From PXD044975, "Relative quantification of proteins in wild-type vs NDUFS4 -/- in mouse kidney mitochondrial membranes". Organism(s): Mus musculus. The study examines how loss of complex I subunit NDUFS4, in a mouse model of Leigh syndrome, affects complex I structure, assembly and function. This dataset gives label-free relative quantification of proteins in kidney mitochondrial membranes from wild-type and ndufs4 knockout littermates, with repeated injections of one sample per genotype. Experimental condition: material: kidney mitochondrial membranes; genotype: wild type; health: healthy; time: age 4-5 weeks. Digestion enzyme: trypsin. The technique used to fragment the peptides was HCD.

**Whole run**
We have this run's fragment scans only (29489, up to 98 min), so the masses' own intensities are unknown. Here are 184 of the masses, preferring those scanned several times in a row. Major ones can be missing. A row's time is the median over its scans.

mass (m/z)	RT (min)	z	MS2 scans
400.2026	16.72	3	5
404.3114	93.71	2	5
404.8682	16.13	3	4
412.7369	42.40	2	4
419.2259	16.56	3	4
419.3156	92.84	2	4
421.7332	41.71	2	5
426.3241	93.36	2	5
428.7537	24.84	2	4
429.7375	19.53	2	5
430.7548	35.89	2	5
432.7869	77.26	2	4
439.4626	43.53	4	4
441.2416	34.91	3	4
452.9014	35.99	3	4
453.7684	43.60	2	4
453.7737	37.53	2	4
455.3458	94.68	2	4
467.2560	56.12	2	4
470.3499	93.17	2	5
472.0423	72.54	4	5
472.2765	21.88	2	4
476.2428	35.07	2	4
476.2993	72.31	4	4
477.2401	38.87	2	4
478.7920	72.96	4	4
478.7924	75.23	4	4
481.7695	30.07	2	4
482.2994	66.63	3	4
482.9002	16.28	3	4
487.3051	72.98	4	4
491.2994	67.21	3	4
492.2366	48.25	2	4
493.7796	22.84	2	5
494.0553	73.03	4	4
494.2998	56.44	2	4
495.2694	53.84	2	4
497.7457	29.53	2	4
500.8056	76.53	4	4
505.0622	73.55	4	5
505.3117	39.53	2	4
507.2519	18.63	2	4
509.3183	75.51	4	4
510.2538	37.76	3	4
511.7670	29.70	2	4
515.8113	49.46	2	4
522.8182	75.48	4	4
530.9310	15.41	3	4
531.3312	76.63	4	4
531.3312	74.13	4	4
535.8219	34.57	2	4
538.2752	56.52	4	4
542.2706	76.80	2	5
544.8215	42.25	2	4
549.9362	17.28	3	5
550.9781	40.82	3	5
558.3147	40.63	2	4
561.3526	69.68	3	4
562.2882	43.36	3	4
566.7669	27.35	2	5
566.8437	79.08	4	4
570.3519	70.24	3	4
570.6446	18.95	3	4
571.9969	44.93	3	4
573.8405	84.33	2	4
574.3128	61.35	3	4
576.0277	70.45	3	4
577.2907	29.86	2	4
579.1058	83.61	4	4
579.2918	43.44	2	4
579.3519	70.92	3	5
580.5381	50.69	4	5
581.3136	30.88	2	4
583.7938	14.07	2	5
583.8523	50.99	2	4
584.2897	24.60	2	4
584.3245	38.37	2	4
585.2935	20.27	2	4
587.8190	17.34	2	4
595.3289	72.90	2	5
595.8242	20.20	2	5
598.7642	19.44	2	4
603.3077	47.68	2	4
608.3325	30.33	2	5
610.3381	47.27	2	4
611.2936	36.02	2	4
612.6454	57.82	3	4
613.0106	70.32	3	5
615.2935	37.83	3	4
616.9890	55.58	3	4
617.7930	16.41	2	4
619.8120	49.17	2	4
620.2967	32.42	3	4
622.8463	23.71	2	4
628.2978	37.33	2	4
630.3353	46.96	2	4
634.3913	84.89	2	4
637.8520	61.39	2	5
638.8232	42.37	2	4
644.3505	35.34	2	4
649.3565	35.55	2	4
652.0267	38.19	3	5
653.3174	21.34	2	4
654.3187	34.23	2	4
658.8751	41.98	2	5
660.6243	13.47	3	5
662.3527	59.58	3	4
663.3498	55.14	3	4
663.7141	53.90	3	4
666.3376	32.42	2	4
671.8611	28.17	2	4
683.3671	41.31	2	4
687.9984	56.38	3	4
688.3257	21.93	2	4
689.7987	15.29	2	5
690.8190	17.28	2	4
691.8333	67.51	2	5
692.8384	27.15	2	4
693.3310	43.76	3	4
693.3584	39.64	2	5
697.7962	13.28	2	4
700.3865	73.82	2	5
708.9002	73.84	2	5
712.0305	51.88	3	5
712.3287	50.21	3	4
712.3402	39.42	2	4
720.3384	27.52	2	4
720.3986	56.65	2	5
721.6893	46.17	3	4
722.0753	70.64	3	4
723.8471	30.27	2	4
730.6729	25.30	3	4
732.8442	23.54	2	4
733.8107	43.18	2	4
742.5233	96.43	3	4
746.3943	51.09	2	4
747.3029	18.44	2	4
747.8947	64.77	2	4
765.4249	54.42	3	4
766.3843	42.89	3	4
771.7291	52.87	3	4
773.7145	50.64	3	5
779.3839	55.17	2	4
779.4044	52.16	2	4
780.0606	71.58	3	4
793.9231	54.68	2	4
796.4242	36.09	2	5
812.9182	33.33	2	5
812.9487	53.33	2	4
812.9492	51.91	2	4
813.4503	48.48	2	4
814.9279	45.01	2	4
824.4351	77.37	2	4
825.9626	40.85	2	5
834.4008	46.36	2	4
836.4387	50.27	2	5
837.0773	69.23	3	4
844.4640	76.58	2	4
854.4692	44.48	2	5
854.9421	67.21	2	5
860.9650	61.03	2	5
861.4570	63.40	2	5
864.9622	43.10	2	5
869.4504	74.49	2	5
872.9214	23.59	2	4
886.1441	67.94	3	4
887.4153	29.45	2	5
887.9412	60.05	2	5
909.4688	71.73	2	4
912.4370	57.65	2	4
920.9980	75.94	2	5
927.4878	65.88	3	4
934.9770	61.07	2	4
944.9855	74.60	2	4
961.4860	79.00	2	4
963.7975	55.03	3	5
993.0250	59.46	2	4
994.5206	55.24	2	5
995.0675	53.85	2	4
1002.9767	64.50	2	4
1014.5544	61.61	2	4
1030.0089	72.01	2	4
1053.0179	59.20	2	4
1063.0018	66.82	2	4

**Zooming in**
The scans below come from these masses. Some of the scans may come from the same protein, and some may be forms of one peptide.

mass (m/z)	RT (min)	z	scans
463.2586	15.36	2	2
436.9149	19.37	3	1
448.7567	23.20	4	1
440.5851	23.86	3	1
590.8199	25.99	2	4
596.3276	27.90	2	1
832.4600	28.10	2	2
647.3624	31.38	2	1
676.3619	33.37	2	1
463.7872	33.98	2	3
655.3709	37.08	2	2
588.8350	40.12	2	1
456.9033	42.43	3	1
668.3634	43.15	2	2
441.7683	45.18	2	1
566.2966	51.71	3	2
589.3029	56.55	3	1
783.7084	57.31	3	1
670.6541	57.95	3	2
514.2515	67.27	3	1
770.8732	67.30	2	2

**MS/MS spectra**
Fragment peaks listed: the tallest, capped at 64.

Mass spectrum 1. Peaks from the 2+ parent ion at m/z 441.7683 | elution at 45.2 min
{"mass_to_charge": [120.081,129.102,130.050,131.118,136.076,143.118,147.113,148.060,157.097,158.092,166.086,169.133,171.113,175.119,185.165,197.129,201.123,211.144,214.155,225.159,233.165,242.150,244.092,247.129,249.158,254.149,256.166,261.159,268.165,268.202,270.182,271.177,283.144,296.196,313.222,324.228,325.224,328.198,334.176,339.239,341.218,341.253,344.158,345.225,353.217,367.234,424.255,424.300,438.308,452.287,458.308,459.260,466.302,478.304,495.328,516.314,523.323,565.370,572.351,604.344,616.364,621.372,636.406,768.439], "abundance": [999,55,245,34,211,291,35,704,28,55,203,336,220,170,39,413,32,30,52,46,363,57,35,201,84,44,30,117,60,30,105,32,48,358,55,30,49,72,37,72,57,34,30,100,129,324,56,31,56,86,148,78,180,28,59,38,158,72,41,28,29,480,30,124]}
Annotated peaks: a(2) at 129.102; y(1)-H2O at 130.050; y(1) at 148.060; b(2) at 157.097; y(2) at 247.129; internal GIP at 268.165; b(3) at 270.182; internal PVV at 296.196; a(4) at 339.239; b(4) at 367.234; a(5) at 438.308; b(5) at 466.302; b(6) at 565.370; b(7) at 636.406
Leading candidate: VGIPVVAVE
Confidence in the match: 0.99
Close rivals: n/a
From: Peroxisomal bifunctional enzyme (Ehhadh, Q9DBM2)

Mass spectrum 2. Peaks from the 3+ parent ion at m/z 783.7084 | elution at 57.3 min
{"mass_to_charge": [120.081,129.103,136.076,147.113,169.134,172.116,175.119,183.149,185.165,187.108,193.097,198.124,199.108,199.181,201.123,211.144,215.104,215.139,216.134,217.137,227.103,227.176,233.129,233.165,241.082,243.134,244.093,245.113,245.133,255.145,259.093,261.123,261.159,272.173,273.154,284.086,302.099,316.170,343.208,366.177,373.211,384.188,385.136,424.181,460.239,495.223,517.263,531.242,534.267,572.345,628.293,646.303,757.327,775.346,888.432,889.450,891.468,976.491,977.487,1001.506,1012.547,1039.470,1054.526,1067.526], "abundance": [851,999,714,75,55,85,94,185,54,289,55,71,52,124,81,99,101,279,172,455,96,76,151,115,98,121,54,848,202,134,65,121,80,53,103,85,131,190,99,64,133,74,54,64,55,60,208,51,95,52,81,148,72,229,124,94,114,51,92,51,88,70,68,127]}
Annotated peaks: imm F at 120.081; imm Y at 136.076; y(3)++ at 187.108; internal SK-H2O at 198.124; internal LI-CO at 199.181; internal IE-CO at 215.139; internal SK at 216.134; a(2) at 217.137; y(2)-H2O at 227.103; internal LI at 227.176; internal PY-CO at 233.129; internal FL-CO at 233.165; internal EE-H2O at 241.082; internal IE at 243.134; y(2) at 245.113; b(2) at 245.133; internal GSK-H2O at 255.145; internal EE at 259.093; internal PY at 261.123; internal FL at 261.159; internal GSK at 273.154; b(3) at 316.170; y(3) at 373.211; y(4) at 460.239; internal APYY at 495.223; y(5) at 517.263; y(6)-H2O at 628.293; y(6) at 646.303; y(7) at 775.346; y(8) at 888.432; y(9) at 1001.506
Leading candidate: MLAPYYNQGYFLIEEGSKPE
Confidence in the match: 0.99
Close rivals: n/a
From: Peroxisomal bifunctional enzyme (Ehhadh, Q9DBM2)

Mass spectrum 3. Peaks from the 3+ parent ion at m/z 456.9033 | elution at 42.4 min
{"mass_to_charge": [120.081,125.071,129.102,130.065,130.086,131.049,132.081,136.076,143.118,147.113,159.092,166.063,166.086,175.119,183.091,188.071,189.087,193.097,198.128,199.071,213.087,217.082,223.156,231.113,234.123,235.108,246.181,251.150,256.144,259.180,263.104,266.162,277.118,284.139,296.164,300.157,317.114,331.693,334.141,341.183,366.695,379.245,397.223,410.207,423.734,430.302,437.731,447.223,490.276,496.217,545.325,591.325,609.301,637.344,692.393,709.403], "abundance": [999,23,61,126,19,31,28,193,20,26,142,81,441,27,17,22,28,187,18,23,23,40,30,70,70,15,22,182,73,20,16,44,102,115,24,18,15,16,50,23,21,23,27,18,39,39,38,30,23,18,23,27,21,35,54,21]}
Annotated peaks: imm F at 120.081; imm W at 159.092; y(1) at 166.086; internal SE-CO at 189.087; internal SE-H2O at 199.071; internal PD at 213.087; internal SE at 217.082; a(2) at 223.156; b(2) at 251.150; internal PW-CO at 256.144; internal HK at 266.162; y(2)-H2O at 277.118; internal PW at 284.139; b(5)++ at 296.164; internal KPD at 341.183; b(3) at 379.245; internal PWL at 397.223; b(7)++ at 437.731; internal PDPW at 496.217; b(5) at 591.325; internal PDPWL at 609.301
Leading candidate: IHKPDPWLSEF
Confidence in the match: 0.98
Close rivals: n/a
From: Peroxisomal bifunctional enzyme (Ehhadh, Q9DBM2)

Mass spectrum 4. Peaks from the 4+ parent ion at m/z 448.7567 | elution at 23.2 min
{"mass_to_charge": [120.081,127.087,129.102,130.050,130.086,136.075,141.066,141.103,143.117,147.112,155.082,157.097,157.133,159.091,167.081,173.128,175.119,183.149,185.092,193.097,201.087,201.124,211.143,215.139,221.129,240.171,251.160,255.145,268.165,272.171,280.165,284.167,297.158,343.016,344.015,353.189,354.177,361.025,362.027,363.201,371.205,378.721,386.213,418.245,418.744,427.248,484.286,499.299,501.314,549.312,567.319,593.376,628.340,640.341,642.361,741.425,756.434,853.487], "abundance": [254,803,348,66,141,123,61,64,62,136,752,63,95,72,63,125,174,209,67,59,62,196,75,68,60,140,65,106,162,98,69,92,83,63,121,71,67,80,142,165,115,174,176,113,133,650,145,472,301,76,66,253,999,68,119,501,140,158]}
Annotated peaks: y(1)-H2O at 129.102; y(1)-NH3 at 130.086; y(1) at 147.112; y(4)++ at 251.160; b(6)-H2O++ at 284.167; b(3)-NH3 at 297.158; b(4)-H2O at 353.189; b(4)-NH3 at 354.177; b(4) at 371.205; y(7)++ at 378.721; y(8)-H2O++ at 418.245; y(8)++ at 427.248; b(5) at 484.286; y(4) at 501.314; b(12)++ at 567.319; b(7) at 642.361; y(7) at 756.434; y(8) at 853.487
Leading candidate: KGQGLTGPSLPPGTPTRK
Confidence in the match: 0.90
Close rivals: n/a
From: Peroxisomal bifunctional enzyme (Ehhadh, Q9DBM2)

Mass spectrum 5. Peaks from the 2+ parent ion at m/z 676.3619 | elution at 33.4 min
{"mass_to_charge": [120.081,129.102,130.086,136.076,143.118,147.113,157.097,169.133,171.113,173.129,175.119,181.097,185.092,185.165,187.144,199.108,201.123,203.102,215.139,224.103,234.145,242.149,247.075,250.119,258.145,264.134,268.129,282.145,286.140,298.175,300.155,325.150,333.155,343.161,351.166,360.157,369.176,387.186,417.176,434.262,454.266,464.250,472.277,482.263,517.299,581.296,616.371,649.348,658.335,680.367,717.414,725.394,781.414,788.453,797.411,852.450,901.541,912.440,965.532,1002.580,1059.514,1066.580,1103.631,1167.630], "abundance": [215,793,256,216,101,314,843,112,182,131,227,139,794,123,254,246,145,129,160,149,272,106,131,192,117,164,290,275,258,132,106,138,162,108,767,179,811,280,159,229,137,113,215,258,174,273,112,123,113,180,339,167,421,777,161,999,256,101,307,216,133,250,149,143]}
Annotated peaks: y(1)-H2O at 129.102; y(1)-NH3 at 130.086; y(1) at 147.113; a(2) at 157.097; internal PT-CO at 171.113; internal TV-CO at 173.129; internal PT-H2O at 181.097; b(2) at 185.092; internal TI-CO at 187.144; internal PT at 199.108; internal TV at 201.123; internal TT at 203.102; internal TI at 215.139; y(2) at 234.145; a(3) at 258.145; b(3)-H2O at 268.129; internal PTT-H2O at 282.145; b(3) at 286.140; internal PTT at 300.155; b(4)-H2O at 369.176; b(4) at 387.186; y(4) at 434.262; b(5)-H2O at 482.263; y(5)-CH4SO at 517.299; y(5) at 581.296; y(6)-CH4SO at 616.371; y(6) at 680.367; y(7)-CH4SO at 717.414; y(7) at 781.414; y(8)-CH4SO at 788.453; y(8) at 852.450; y(9)-CH4SO at 901.541; y(9) at 965.532; y(10)-CH4SO at 1002.580; y(10) at 1066.580; y(11)-CH4SO at 1103.631; y(11) at 1167.630
Leading candidate: SPTTIATVM[+15.9949]SLSK
Confidence in the match: 0.99
Close rivals: n/a
From: Peroxisomal bifunctional enzyme (Ehhadh, Q9DBM2)

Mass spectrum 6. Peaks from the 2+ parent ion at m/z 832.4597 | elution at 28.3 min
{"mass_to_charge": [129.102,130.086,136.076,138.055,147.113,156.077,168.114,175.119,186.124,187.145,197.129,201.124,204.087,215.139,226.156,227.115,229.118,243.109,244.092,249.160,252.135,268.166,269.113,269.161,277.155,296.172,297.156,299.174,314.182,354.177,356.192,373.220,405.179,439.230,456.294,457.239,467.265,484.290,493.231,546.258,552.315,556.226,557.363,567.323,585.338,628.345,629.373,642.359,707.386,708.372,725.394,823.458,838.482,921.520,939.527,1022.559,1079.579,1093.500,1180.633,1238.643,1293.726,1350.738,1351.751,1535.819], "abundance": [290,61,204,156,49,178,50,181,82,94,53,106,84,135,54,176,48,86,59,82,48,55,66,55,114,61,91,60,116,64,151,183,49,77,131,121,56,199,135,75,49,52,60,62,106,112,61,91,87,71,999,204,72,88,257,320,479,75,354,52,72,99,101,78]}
Relative to scan 4, the neutral mass is about 128.09 Da lighter. The peaks in common include that scan's b(5), b(7) and b(12)++. Moved by the same mass: that scan's y(4) to 373.220 (y(3) here), y(7) to 628.345 (y(6) here), y(8) to 725.394 (y(7) here).
Annotated peaks: b(2)-H2O at 168.114; y(1) at 175.119; b(2) at 186.124; internal LT-CO at 187.145; internal LT-H2O at 197.129; internal SL at 201.124; internal LT at 215.139; internal GQG at 243.109; internal PPG at 252.135; b(3)-H2O at 296.172; b(3)-NH3 at 297.156; internal QGL at 299.174; b(3) at 314.182; b(4)-NH3 at 354.177; y(3)-NH3 at 356.192; y(3) at 373.220; a(5) at 456.294; y(4)-NH3 at 457.239; b(5)-NH3 at 467.265; b(5) at 484.290; b(12)++ at 567.323; b(6) at 585.338; y(6) at 628.345; b(7) at 642.359; y(7)-H2O at 707.386; y(7)-NH3 at 708.372; y(7) at 725.394; p-H2O++ at 823.458; y(8) at 838.482; b(10)-H2O at 921.520; b(10) at 939.527; y(10) at 1022.559; y(11) at 1079.579; y(12) at 1180.633; y(13) at 1293.726; y(14) at 1350.738; y(14) isotope at 1351.751; y(16) at 1535.819
Leading candidate: KGQGLTGPSLPPGTPTR
Confidence in the match: 0.99
Close rivals: n/a
From: Peroxisomal bifunctional enzyme (Ehhadh, Q9DBM2)

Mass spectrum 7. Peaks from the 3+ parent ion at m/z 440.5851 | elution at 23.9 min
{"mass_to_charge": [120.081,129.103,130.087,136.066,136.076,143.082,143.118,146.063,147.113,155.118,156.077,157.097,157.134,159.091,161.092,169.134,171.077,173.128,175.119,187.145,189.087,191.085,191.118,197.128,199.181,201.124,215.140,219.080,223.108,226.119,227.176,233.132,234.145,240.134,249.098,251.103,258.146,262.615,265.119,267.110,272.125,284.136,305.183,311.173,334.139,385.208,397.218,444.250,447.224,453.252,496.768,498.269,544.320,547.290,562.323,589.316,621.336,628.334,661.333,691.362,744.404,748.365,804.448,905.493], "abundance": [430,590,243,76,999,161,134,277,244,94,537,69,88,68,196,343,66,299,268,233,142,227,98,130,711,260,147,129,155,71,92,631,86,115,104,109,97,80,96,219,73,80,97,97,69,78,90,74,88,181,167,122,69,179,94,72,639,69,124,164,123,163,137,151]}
Annotated peaks: y(1)-H2O at 129.103; y(1)-NH3 at 130.087; y(1) at 147.113; a(2) at 199.181; b(2) at 227.176; y(2) at 234.145; y(3) at 305.183; y(8)-H2O++ at 444.250; y(8)++ at 453.252; y(9)++ at 496.768; y(10)++ at 547.290; y(5) at 562.323; y(6) at 691.362; y(7) at 804.448; y(8) at 905.493
Leading candidate: IITSTLEKEASK
Confidence in the match: 0.99
Close rivals: n/a
From: Peroxisomal bifunctional enzyme (Ehhadh, Q9DBM2)

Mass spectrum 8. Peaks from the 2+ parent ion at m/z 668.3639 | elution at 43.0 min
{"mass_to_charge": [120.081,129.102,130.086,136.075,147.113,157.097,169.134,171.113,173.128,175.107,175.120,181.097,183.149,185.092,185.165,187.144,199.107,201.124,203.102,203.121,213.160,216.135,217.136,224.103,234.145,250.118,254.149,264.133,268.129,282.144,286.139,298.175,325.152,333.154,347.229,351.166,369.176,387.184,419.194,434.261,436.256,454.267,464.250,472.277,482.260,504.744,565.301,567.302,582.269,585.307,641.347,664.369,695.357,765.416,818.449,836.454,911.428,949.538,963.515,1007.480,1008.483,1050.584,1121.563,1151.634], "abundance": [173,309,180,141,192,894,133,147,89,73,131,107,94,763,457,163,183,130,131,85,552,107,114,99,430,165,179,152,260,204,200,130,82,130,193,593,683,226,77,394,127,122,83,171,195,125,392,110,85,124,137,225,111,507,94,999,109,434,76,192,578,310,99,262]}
Against scan 5, this peptide measures about 16.00 Da lighter. Shared peaks include scan 5's b(2), b(3), b(4), y(1), y(2) and y(4). Shifted by that mass: scan 5's y(5) to 565.301, y(6) to 664.369, y(7) to 765.416, y(8) to 836.454, y(9) to 949.538.
Annotated peaks: y(1)-H2O at 129.102; y(1)-NH3 at 130.086; y(1) at 147.113; a(2) at 157.097; internal PT-CO at 171.113; internal TV-CO at 173.128; internal TT-CO at 175.107; internal PT-H2O at 181.097; b(2) at 185.092; internal PT at 199.107; internal TV at 201.124; internal TT at 203.102; y(2)-H2O at 216.135; y(2) at 234.145; b(3)-H2O at 268.129; b(3) at 286.139; y(3) at 347.229; b(4)-H2O at 369.176; b(4) at 387.184; internal TVMS at 419.194; y(4) at 434.261; b(5)-H2O at 482.260; y(5) at 565.301; y(6) at 664.369; y(7) at 765.416; y(8)-H2O at 818.449; y(8) at 836.454; y(9) at 949.538; y(10) at 1050.584; y(11) at 1151.634
Leading candidate: SPTTIATVMSLSK
Confidence in the match: 0.99
Close rivals: n/a
From: Peroxisomal bifunctional enzyme (Ehhadh, Q9DBM2)

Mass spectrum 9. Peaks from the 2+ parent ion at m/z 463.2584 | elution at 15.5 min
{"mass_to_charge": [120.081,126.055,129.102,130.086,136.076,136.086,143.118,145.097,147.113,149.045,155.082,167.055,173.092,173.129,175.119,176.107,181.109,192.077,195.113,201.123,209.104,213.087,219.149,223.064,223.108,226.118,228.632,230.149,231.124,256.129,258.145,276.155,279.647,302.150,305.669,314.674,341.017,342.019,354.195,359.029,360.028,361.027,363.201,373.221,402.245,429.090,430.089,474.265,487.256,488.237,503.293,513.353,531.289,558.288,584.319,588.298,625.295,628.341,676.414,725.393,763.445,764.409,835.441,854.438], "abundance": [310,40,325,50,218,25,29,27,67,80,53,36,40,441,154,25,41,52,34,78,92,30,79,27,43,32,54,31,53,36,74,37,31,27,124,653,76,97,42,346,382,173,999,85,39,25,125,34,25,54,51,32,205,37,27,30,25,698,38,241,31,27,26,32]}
Compared with scan 6, this peptide measures about 738.40 Da lighter. The peaks in common include that scan's y(1), y(3), y(6) and y(7). Shifted by that mass: scan 6's b(10) to 201.123 (b(2) here).
Annotated peaks: internal PG at 155.082; a(2) at 173.129; y(1) at 175.119; internal PP at 195.113; b(2) at 201.123; y(4)-H2O++ at 228.632; internal PGT at 256.129; y(6)-H2O++ at 305.669; y(6)++ at 314.674; y(7)-H2O++ at 354.195; y(7)++ at 363.201; y(3) at 373.221; y(4) at 474.265; y(5) at 531.289; y(6) at 628.341; y(7) at 725.393
Leading candidate: SLPPGTPTR
Confidence in the match: 0.99
Close rivals: n/a
From: Peroxisomal bifunctional enzyme (Ehhadh, Q9DBM2)

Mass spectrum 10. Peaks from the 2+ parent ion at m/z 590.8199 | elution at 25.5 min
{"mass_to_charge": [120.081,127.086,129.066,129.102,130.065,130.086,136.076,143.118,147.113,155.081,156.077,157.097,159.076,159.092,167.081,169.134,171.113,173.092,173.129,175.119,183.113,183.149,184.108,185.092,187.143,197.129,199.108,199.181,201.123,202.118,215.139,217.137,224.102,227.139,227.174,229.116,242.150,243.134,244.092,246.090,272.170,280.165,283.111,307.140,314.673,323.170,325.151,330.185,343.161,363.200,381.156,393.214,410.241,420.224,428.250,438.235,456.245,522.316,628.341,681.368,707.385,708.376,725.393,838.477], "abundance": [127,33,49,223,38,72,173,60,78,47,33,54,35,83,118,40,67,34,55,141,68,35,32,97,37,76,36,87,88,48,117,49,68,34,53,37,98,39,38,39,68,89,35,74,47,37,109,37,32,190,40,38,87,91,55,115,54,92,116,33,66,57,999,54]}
Relative to scan 9, this peptide measures about 255.12 Da heavier. Recurring here: that scan's y(1), y(6), y(6)++, y(7) and y(7)++. Shifted by that mass: scan 9's b(2) to 456.245 (b(5) here).
Annotated peaks: b(2) at 159.076; y(1) at 175.119; y(6)++ at 314.673; b(4)-H2O at 325.151; b(4) at 343.161; y(7)++ at 363.200; a(5) at 428.250; b(5)-H2O at 438.235; b(5) at 456.245; y(6) at 628.341; y(7) at 725.393; y(8) at 838.477
Leading candidate: TGPSLPPGTPTR
Confidence in the match: 0.99
Close rivals: n/a
From: Peroxisomal bifunctional enzyme (Ehhadh, Q9DBM2)

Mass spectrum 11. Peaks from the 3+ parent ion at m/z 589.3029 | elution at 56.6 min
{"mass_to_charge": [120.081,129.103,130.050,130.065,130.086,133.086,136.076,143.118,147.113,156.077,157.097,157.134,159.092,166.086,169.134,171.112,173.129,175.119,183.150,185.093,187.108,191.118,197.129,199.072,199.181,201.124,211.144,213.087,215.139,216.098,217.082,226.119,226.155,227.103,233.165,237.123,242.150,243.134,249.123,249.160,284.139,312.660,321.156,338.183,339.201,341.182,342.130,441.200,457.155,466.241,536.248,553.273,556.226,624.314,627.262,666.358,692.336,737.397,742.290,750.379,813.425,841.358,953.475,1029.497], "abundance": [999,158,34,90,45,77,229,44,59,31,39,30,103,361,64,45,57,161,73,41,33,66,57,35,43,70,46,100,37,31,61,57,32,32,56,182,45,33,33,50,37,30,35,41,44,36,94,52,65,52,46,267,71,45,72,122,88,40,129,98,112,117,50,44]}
Annotated peaks: imm F at 120.081; imm Y at 136.076; imm W at 159.092; internal LS-CO at 173.129; y(1) at 175.119; internal PD-CO at 185.093; internal SE-H2O at 199.072; internal LS at 201.124; internal PD at 213.087; internal SQ at 216.098; internal SE at 217.082; b(2) at 226.155; internal PW at 284.139; b(5)++ at 312.660; y(2)-NH3 at 321.156; y(2) at 338.183; b(3) at 341.182; y(3) at 466.241; y(4)-NH3 at 536.248; y(4) at 553.273; b(5) at 624.314; y(5) at 666.358; b(6) at 737.397; y(6) at 813.425; b(8) at 953.475; y(8) at 1029.497
Leading candidate: KPDPWLSEFLSQYR
Confidence in the match: 0.99
Close rivals: n/a
From: Peroxisomal bifunctional enzyme (Ehhadh, Q9DBM2)

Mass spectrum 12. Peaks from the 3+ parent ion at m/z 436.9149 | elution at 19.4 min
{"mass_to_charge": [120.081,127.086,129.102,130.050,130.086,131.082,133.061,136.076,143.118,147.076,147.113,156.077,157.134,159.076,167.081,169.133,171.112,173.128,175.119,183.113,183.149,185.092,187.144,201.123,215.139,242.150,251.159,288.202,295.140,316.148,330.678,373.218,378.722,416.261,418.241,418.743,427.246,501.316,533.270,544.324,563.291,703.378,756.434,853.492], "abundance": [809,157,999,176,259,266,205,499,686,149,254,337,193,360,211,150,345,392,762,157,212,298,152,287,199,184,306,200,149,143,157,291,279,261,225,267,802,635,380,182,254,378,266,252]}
Compared with scan 10, this peptide measures about 128.10 Da heavier. The peaks in common include that scan's b(2). Shifted by that mass, divided by the ion's charge: scan 10's y(6) to 756.434 (y(7) here), y(6)++ to 378.722 (y(7)++ here), y(7) to 853.492 (y(8) here), y(7)++ to 427.246 (y(8)++ here).
Annotated peaks: y(1)-H2O at 129.102; y(1)-NH3 at 130.086; a(2) at 131.082; y(1) at 147.113; b(2) at 159.076; y(4)++ at 251.159; y(7)++ at 378.722; y(8)-H2O++ at 418.241; y(8)-NH3++ at 418.743; y(8)++ at 427.246; y(4) at 501.316; y(7) at 756.434; y(8) at 853.492
Leading candidate: TGPSLPPGTPTRK
Confidence in the match: 0.75
Close rivals: n/a
From: Peroxisomal bifunctional enzyme (Ehhadh, Q9DBM2), if the peptide is right

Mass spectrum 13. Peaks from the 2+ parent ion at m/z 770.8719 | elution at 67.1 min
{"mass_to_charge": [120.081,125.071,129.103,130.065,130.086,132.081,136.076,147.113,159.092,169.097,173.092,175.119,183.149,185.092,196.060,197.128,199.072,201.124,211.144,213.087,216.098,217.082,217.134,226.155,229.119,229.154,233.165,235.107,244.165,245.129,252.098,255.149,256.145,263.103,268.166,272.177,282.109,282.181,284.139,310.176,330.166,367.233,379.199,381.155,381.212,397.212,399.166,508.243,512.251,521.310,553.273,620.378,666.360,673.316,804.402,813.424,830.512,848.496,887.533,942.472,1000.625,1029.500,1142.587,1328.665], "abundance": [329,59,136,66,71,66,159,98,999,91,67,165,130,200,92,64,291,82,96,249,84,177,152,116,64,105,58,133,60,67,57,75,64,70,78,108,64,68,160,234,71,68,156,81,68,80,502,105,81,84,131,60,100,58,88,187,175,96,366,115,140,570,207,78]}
Compared with scan 11, the neutral mass is about 225.16 Da lighter. Shared peaks include scan 11's y(1), y(4), y(5), y(6) and y(8). Shifted by that mass: scan 11's b(5) to 399.166 (b(3) here), b(6) to 512.251 (b(4) here).
Annotated peaks: imm F at 120.081; imm Y at 136.076; imm W at 159.092; y(1) at 175.119; a(2) at 185.092; internal SE-H2O at 199.072; internal LS at 201.124; b(2) at 213.087; internal SQ at 216.098; internal SE at 217.082; internal PW-CO at 256.145; internal PW at 284.139; internal LSE at 330.166; b(3)-H2O at 381.155; b(3) at 399.166; b(4) at 512.251; y(4) at 553.273; y(5) at 666.360; y(6) at 813.424; y(7) at 942.472; y(8) at 1029.500; y(9) at 1142.587; y(10) at 1328.665
Leading candidate: DPWLSEFLSQYR
Confidence in the match: 0.99
Close rivals: n/a
From: Peroxisomal bifunctional enzyme (Ehhadh, Q9DBM2)

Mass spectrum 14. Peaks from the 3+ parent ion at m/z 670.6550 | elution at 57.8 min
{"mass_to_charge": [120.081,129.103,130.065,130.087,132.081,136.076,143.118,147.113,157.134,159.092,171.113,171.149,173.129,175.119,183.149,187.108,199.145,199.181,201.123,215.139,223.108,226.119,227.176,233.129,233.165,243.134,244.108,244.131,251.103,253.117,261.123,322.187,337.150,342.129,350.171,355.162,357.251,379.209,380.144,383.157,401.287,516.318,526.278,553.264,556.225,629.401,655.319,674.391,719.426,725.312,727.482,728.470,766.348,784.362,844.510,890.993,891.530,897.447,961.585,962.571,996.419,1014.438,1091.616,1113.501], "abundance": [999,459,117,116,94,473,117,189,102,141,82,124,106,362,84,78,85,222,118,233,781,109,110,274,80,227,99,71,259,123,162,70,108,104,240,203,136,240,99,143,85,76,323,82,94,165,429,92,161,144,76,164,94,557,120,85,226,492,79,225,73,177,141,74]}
Annotated peaks: imm F at 120.081; y(1) at 175.119; y(2) at 322.187; internal PED at 342.129; y(3) at 379.209; y(4) at 526.278; internal PEDVD at 556.225; y(5) at 655.319; b(7)-H2O at 725.312; y(6)-H2O at 766.348; y(6) at 784.362; y(7) at 897.447; b(10)-H2O at 996.419; b(10) at 1014.438; b(11) at 1113.501
Leading candidate: EGSKPEDVDGVLEEFGFR
Confidence in the match: 0.90
Close rivals: n/a
From: Peroxisomal bifunctional enzyme (Ehhadh, Q9DBM2)

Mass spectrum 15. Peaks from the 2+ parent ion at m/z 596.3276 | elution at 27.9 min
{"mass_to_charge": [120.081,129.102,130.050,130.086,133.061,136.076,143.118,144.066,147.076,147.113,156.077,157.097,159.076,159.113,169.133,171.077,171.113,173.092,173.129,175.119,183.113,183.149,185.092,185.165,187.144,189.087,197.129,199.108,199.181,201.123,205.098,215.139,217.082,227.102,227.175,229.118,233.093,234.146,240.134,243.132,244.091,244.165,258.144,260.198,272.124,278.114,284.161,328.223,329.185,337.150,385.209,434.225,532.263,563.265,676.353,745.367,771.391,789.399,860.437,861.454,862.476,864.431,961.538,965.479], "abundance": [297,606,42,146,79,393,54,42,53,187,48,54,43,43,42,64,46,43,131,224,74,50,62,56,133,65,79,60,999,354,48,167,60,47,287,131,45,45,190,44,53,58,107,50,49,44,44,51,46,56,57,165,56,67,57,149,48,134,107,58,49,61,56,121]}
Against scan 7, the neutral mass is about 128.09 Da lighter. The peaks in common include that scan's b(2). Moved by the same mass: scan 7's y(5) to 434.225 (y(4) here), y(6) to 563.265 (y(5) here), y(7) to 676.353 (y(6) here).
Annotated peaks: y(2)-H2O at 159.076; a(2) at 199.181; b(2) at 227.175; b(3) at 328.223; internal KEA at 329.185; y(4) at 434.225; y(5) at 563.265; y(6) at 676.353; y(8) at 864.431; y(9) at 965.479
Leading candidate: IITSTLEKEAS
Confidence in the match: 0.80
Close rivals: n/a
From: Peroxisomal bifunctional enzyme (Ehhadh, Q9DBM2), if the peptide is right

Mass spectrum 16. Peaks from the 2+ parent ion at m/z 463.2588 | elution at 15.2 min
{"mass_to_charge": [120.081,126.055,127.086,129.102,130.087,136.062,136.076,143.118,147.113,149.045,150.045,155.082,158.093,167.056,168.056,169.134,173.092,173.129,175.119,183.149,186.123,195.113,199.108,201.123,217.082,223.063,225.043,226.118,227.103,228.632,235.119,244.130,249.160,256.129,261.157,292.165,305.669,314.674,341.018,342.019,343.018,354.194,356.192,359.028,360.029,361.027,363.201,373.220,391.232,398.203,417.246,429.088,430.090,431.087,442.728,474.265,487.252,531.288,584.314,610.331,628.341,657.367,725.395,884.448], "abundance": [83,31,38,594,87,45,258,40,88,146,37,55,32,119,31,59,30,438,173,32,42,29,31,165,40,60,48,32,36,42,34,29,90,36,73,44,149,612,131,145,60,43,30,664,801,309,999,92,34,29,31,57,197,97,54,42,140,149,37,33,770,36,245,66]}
The same precursor as scan 9 and at about the same time. Shared peaks include scan 9's y(1), y(3), y(4), y(5), y(6), y(6)++, y(7) and y(7)++.
Annotated peaks: internal PG-CO at 127.086; internal PG at 155.082; y(1)-NH3 at 158.093; a(2) at 173.129; y(1) at 175.119; internal PP at 195.113; internal TP at 199.108; b(2) at 201.123; y(4)-H2O++ at 228.632; internal PGT at 256.129; y(6)-H2O++ at 305.669; y(6)++ at 314.674; y(7)-H2O++ at 354.194; y(3)-NH3 at 356.192; y(7)++ at 363.201; y(3) at 373.220; y(4) at 474.265; y(5) at 531.288; y(6)-H2O at 610.331; y(6) at 628.341; y(7) at 725.395
Leading candidate: SLPPGTPTR
Confidence in the match: 0.99
Close rivals: n/a
From: Peroxisomal bifunctional enzyme (Ehhadh, Q9DBM2)

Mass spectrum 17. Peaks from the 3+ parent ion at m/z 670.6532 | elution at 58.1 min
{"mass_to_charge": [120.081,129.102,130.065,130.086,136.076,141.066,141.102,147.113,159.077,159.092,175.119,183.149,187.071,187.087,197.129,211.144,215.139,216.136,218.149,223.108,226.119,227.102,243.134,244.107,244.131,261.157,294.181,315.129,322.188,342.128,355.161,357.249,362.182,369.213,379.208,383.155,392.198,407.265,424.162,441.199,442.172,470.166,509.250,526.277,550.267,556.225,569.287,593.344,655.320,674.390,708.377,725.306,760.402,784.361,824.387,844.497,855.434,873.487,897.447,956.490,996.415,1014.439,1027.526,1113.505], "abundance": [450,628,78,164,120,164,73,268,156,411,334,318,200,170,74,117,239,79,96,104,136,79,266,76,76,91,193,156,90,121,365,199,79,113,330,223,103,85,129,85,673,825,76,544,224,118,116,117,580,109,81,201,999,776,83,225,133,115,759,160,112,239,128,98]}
Same precursor as scan 14 and at about the same time. Recurring here: scan 14's b(11), y(1), y(2), y(3), y(4), y(5), y(6) and y(7).
Annotated peaks: imm F at 120.081; a(2) at 159.077; y(1) at 175.119; b(2) at 187.071; y(2) at 322.188; internal PED at 342.128; y(3)-NH3 at 362.182; y(3) at 379.208; internal PEDV at 441.199; y(4)-NH3 at 509.250; y(4) at 526.277; internal PEDVD at 556.225; y(5) at 655.320; b(7)-H2O at 725.306; y(6) at 784.361; y(7) at 897.447; b(10) at 1014.439; b(11) at 1113.505
Leading candidate: EGSKPEDVDGVLEEFGFR
Confidence in the match: 0.99
Close rivals: n/a
From: Peroxisomal bifunctional enzyme (Ehhadh, Q9DBM2)

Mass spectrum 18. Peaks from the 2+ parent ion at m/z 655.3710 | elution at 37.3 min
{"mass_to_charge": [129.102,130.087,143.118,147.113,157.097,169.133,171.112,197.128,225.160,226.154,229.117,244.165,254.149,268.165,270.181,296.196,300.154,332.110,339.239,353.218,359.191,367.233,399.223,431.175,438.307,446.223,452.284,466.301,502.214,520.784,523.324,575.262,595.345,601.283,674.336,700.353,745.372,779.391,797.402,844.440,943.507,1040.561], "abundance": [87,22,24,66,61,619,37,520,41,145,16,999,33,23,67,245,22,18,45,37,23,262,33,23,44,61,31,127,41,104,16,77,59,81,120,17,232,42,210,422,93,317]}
Against scan 1, the neutral mass is about 427.21 Da heavier. Recurring here: scan 1's b(2), b(3), b(4) and b(5). Moved by the same mass: that scan's y(1) to 575.262 (y(5) here), y(2) to 674.336 (y(6) here).
Annotated peaks: a(2) at 129.102; y(1)-NH3 at 130.087; internal GI-CO at 143.118; y(1) at 147.113; b(2) at 157.097; internal PV-CO at 169.133; internal GI at 171.112; internal PV at 197.128; y(2)-H2O at 226.154; internal VE at 229.117; y(2) at 244.165; internal GIP at 268.165; b(3) at 270.181; internal PVV at 296.196; internal AVE at 300.154; internal ESD at 332.110; a(4) at 339.239; y(3) at 359.191; b(4) at 367.233; internal VAVE at 399.223; internal VESD at 431.175; a(5) at 438.307; y(4) at 446.223; b(5) at 466.301; y(10)++ at 520.784; y(5) at 575.262; internal PVVAVE at 595.345; y(6) at 674.336; y(7) at 745.372; y(8) at 844.440; y(9) at 943.507; y(10) at 1040.561
Leading candidate: VGIPVVAVESDPK
Confidence in the match: 0.99
Close rivals: n/a
From: Peroxisomal bifunctional enzyme (Ehhadh, Q9DBM2)

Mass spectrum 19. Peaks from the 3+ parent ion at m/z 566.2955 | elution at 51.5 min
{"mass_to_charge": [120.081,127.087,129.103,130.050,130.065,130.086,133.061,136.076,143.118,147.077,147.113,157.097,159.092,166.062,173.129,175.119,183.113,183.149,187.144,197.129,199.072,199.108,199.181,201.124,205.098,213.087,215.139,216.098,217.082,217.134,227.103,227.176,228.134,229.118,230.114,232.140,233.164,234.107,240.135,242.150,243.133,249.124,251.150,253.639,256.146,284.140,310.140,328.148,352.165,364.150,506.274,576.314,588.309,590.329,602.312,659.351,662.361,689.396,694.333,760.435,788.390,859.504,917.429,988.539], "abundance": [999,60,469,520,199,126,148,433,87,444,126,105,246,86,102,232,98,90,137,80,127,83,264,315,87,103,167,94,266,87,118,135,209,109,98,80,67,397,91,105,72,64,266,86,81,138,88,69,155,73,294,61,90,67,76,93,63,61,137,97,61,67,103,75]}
Annotated peaks: imm F at 120.081; y(1)-NH3 at 130.050; y(1) at 147.077; imm W at 159.092; y(2)-H2O at 216.098; y(2)-NH3 at 217.082; y(2) at 234.107; b(2) at 251.150; internal PDP at 310.140; internal SEF at 364.150; b(10)++ at 602.312
Leading candidate: IHKPDPWLSEFLSQ
Confidence in the match: 0.75
Close rivals: n/a
From: Peroxisomal bifunctional enzyme (Ehhadh, Q9DBM2), if the peptide is right

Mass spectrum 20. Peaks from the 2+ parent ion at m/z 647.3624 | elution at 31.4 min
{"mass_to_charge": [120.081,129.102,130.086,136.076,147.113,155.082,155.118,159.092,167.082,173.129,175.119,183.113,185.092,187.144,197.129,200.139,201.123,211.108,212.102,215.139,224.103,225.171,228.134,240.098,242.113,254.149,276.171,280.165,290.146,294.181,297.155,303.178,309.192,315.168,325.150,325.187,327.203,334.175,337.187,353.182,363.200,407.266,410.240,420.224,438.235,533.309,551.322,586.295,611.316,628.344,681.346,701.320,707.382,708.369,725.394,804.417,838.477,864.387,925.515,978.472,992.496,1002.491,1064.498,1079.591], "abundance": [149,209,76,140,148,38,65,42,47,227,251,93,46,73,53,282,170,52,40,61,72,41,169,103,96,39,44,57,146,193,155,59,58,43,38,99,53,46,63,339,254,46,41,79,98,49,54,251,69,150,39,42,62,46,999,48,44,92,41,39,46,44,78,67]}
Relative to scan 10, the neutral mass is about 113.09 Da heavier. Shared peaks include that scan's y(1), y(6), y(7), y(7)++ and y(8).
Annotated peaks: y(1) at 175.119; a(2) at 187.144; b(2)-H2O at 197.129; b(2) at 215.139; internal GPS-H2O at 224.103; internal GPS at 242.113; b(3)-H2O at 254.149; y(2) at 276.171; internal PPGT at 353.182; y(7)++ at 363.200; b(5)-H2O at 438.235; b(6)-H2O at 551.322; y(6)-NH3 at 611.316; y(6) at 628.344; y(7)-H2O at 707.382; y(7)-NH3 at 708.369; y(7) at 725.394; y(8) at 838.477; y(9) at 925.515; y(11) at 1079.591
Leading candidate: LTGPSLPPGTPTR
Confidence in the match: 0.99
Close rivals: n/a
From: Peroxisomal bifunctional enzyme (Ehhadh, Q9DBM2)

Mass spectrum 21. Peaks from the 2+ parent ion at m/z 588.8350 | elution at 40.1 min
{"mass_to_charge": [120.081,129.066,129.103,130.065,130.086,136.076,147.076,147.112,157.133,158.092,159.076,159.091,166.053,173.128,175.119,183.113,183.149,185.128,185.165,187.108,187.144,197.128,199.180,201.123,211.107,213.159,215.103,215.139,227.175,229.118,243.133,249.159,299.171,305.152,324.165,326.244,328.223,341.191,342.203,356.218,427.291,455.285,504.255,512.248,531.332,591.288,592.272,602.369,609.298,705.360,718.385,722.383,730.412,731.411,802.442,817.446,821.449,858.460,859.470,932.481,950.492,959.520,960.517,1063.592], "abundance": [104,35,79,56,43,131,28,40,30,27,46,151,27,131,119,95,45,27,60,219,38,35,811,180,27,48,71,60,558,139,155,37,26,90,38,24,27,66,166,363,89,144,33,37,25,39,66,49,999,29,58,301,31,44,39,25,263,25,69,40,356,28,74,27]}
Annotated peaks: imm Y at 136.076; internal VI-CO at 185.165; a(2) at 199.180; internal EV-CO at 201.123; internal EV-H2O at 211.107; internal VI at 213.159; internal LE-CO at 215.139; b(2) at 227.175; internal EV at 229.118; internal LE at 243.133; y(5)++ at 305.152; a(3) at 328.223; internal PSR at 341.191; internal LEV at 342.203; b(3) at 356.218; a(4) at 427.291; b(4) at 455.285; internal PSRY at 504.255; y(4) at 512.248; y(5)-H2O at 591.288; y(5)-NH3 at 592.272; y(5) at 609.298; y(6)-NH3 at 705.360; y(6) at 722.383; y(7) at 821.449; y(8)-H2O at 932.481; y(8) at 950.492
Leading candidate: LLEVIPSRYS
Confidence in the match: 0.99
Close rivals: n/a
From: Peroxisomal bifunctional enzyme (Ehhadh, Q9DBM2)

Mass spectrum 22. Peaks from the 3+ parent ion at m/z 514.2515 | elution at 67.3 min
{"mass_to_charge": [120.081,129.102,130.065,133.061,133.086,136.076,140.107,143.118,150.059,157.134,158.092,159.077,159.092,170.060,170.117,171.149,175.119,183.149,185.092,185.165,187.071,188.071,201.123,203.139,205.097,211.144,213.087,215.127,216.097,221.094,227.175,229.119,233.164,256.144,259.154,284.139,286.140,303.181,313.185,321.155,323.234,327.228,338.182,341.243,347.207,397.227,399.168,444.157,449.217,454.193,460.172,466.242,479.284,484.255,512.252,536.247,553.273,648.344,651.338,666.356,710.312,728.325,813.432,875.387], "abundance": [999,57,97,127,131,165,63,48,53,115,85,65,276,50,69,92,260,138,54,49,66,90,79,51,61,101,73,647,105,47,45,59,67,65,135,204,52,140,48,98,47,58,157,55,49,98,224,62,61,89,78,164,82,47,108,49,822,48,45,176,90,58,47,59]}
Same neutral mass as scan 13, in a different charge state and at about the same time. The peaks in common include that scan's b(2), b(3), b(4), y(1), y(4), y(5) and y(6).
Annotated peaks: imm F at 120.081; imm Y at 136.076; y(1)-NH3 at 158.092; imm W at 159.092; y(1) at 175.119; a(2) at 185.092; internal LS at 201.123; b(2) at 213.087; internal SQ at 216.097; internal PW-CO at 256.144; internal PW at 284.139; y(2)-NH3 at 321.155; y(2) at 338.182; b(3) at 399.168; y(3)-NH3 at 449.217; y(3) at 466.242; a(4) at 484.255; b(4) at 512.252; y(4)-NH3 at 536.247; y(4) at 553.273; y(5)-H2O at 648.344; y(5) at 666.356; b(6)-H2O at 710.312; b(6) at 728.325; y(6) at 813.432; b(7) at 875.387
Leading candidate: DPWLSEFLSQYR
Confidence in the match: 0.99
Close rivals: n/a
From: Peroxisomal bifunctional enzyme (Ehhadh, Q9DBM2)

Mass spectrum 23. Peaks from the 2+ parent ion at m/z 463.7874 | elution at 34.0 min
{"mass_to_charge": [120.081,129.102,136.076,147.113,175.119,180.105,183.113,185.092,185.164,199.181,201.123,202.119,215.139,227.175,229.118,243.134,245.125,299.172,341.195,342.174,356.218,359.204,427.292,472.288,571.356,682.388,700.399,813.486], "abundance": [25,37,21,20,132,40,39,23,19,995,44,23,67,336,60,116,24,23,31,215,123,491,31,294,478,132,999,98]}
Compared with scan 21, the neutral mass is about 250.10 Da lighter. Shared peaks include that scan's b(2) and b(3). Moved by the same mass: that scan's y(5) to 359.204 (y(3) here), y(6) to 472.288 (y(4) here), y(7) to 571.356 (y(5) here), y(8) to 700.399 (y(6) here).
Annotated peaks: y(1) at 175.119; internal PS at 185.092; a(2) at 199.181; internal EV-CO at 201.123; internal LE-CO at 215.139; b(2) at 227.175; internal EV at 229.118; internal LE at 243.134; y(2)-NH3 at 245.125; y(3)-H2O at 341.195; y(3)-NH3 at 342.174; b(3) at 356.218; y(3) at 359.204; y(4) at 472.288; y(5) at 571.356; y(6)-H2O at 682.388; y(6) at 700.399; y(7) at 813.486
Leading candidate: LLEVIPSR
Confidence in the match: 0.99
Close rivals: n/a
From: Peroxisomal bifunctional enzyme (Ehhadh, Q9DBM2)

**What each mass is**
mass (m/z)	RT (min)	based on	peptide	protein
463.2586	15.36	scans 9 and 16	SLPPGTPTR	Ehhadh
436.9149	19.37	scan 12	TGPSLPPGTPTRK (uncertain)	Ehhadh, if the peptide is right
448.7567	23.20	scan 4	KGQGLTGPSLPPGTPTRK	Ehhadh
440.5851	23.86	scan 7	IITSTLEKEASK	Ehhadh
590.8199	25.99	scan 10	TGPSLPPGTPTR	Ehhadh
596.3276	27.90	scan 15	IITSTLEKEAS (uncertain)	Ehhadh, if the peptide is right
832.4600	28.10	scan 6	KGQGLTGPSLPPGTPTR	Ehhadh
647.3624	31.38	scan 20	LTGPSLPPGTPTR	Ehhadh
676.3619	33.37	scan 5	SPTTIATVM[+15.9949]SLSK	Ehhadh
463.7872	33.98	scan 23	LLEVIPSR	Ehhadh
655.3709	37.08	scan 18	VGIPVVAVESDPK	Ehhadh
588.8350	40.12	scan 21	LLEVIPSRYS	Ehhadh
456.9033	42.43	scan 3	IHKPDPWLSEF	Ehhadh
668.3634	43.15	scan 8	SPTTIATVMSLSK	Ehhadh
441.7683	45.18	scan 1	VGIPVVAVE	Ehhadh
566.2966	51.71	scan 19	IHKPDPWLSEFLSQ (uncertain)	Ehhadh, if the peptide is right
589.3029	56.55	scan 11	KPDPWLSEFLSQYR	Ehhadh
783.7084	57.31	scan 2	MLAPYYNQGYFLIEEGSKPE	Ehhadh
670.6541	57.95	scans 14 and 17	EGSKPEDVDGVLEEFGFR	Ehhadh
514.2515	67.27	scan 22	DPWLSEFLSQYR	Ehhadh
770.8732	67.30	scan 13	DPWLSEFLSQYR	Ehhadh

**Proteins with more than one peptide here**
- Scans 1, 2, 3, 4, 5, 6, 7, 8, 9, 10, 11, 13, 14, 16, 17, 18, 20, 21, 22 and 23: 16 peptides of Peroxisomal bifunctional enzyme (Ehhadh, Q9DBM2). These scans cover residues 317-329, 337-348, 437-459, 479-510, 530-547 and 584-599 of its 718 residues. Scans 12, 15 and 19 may belong here too.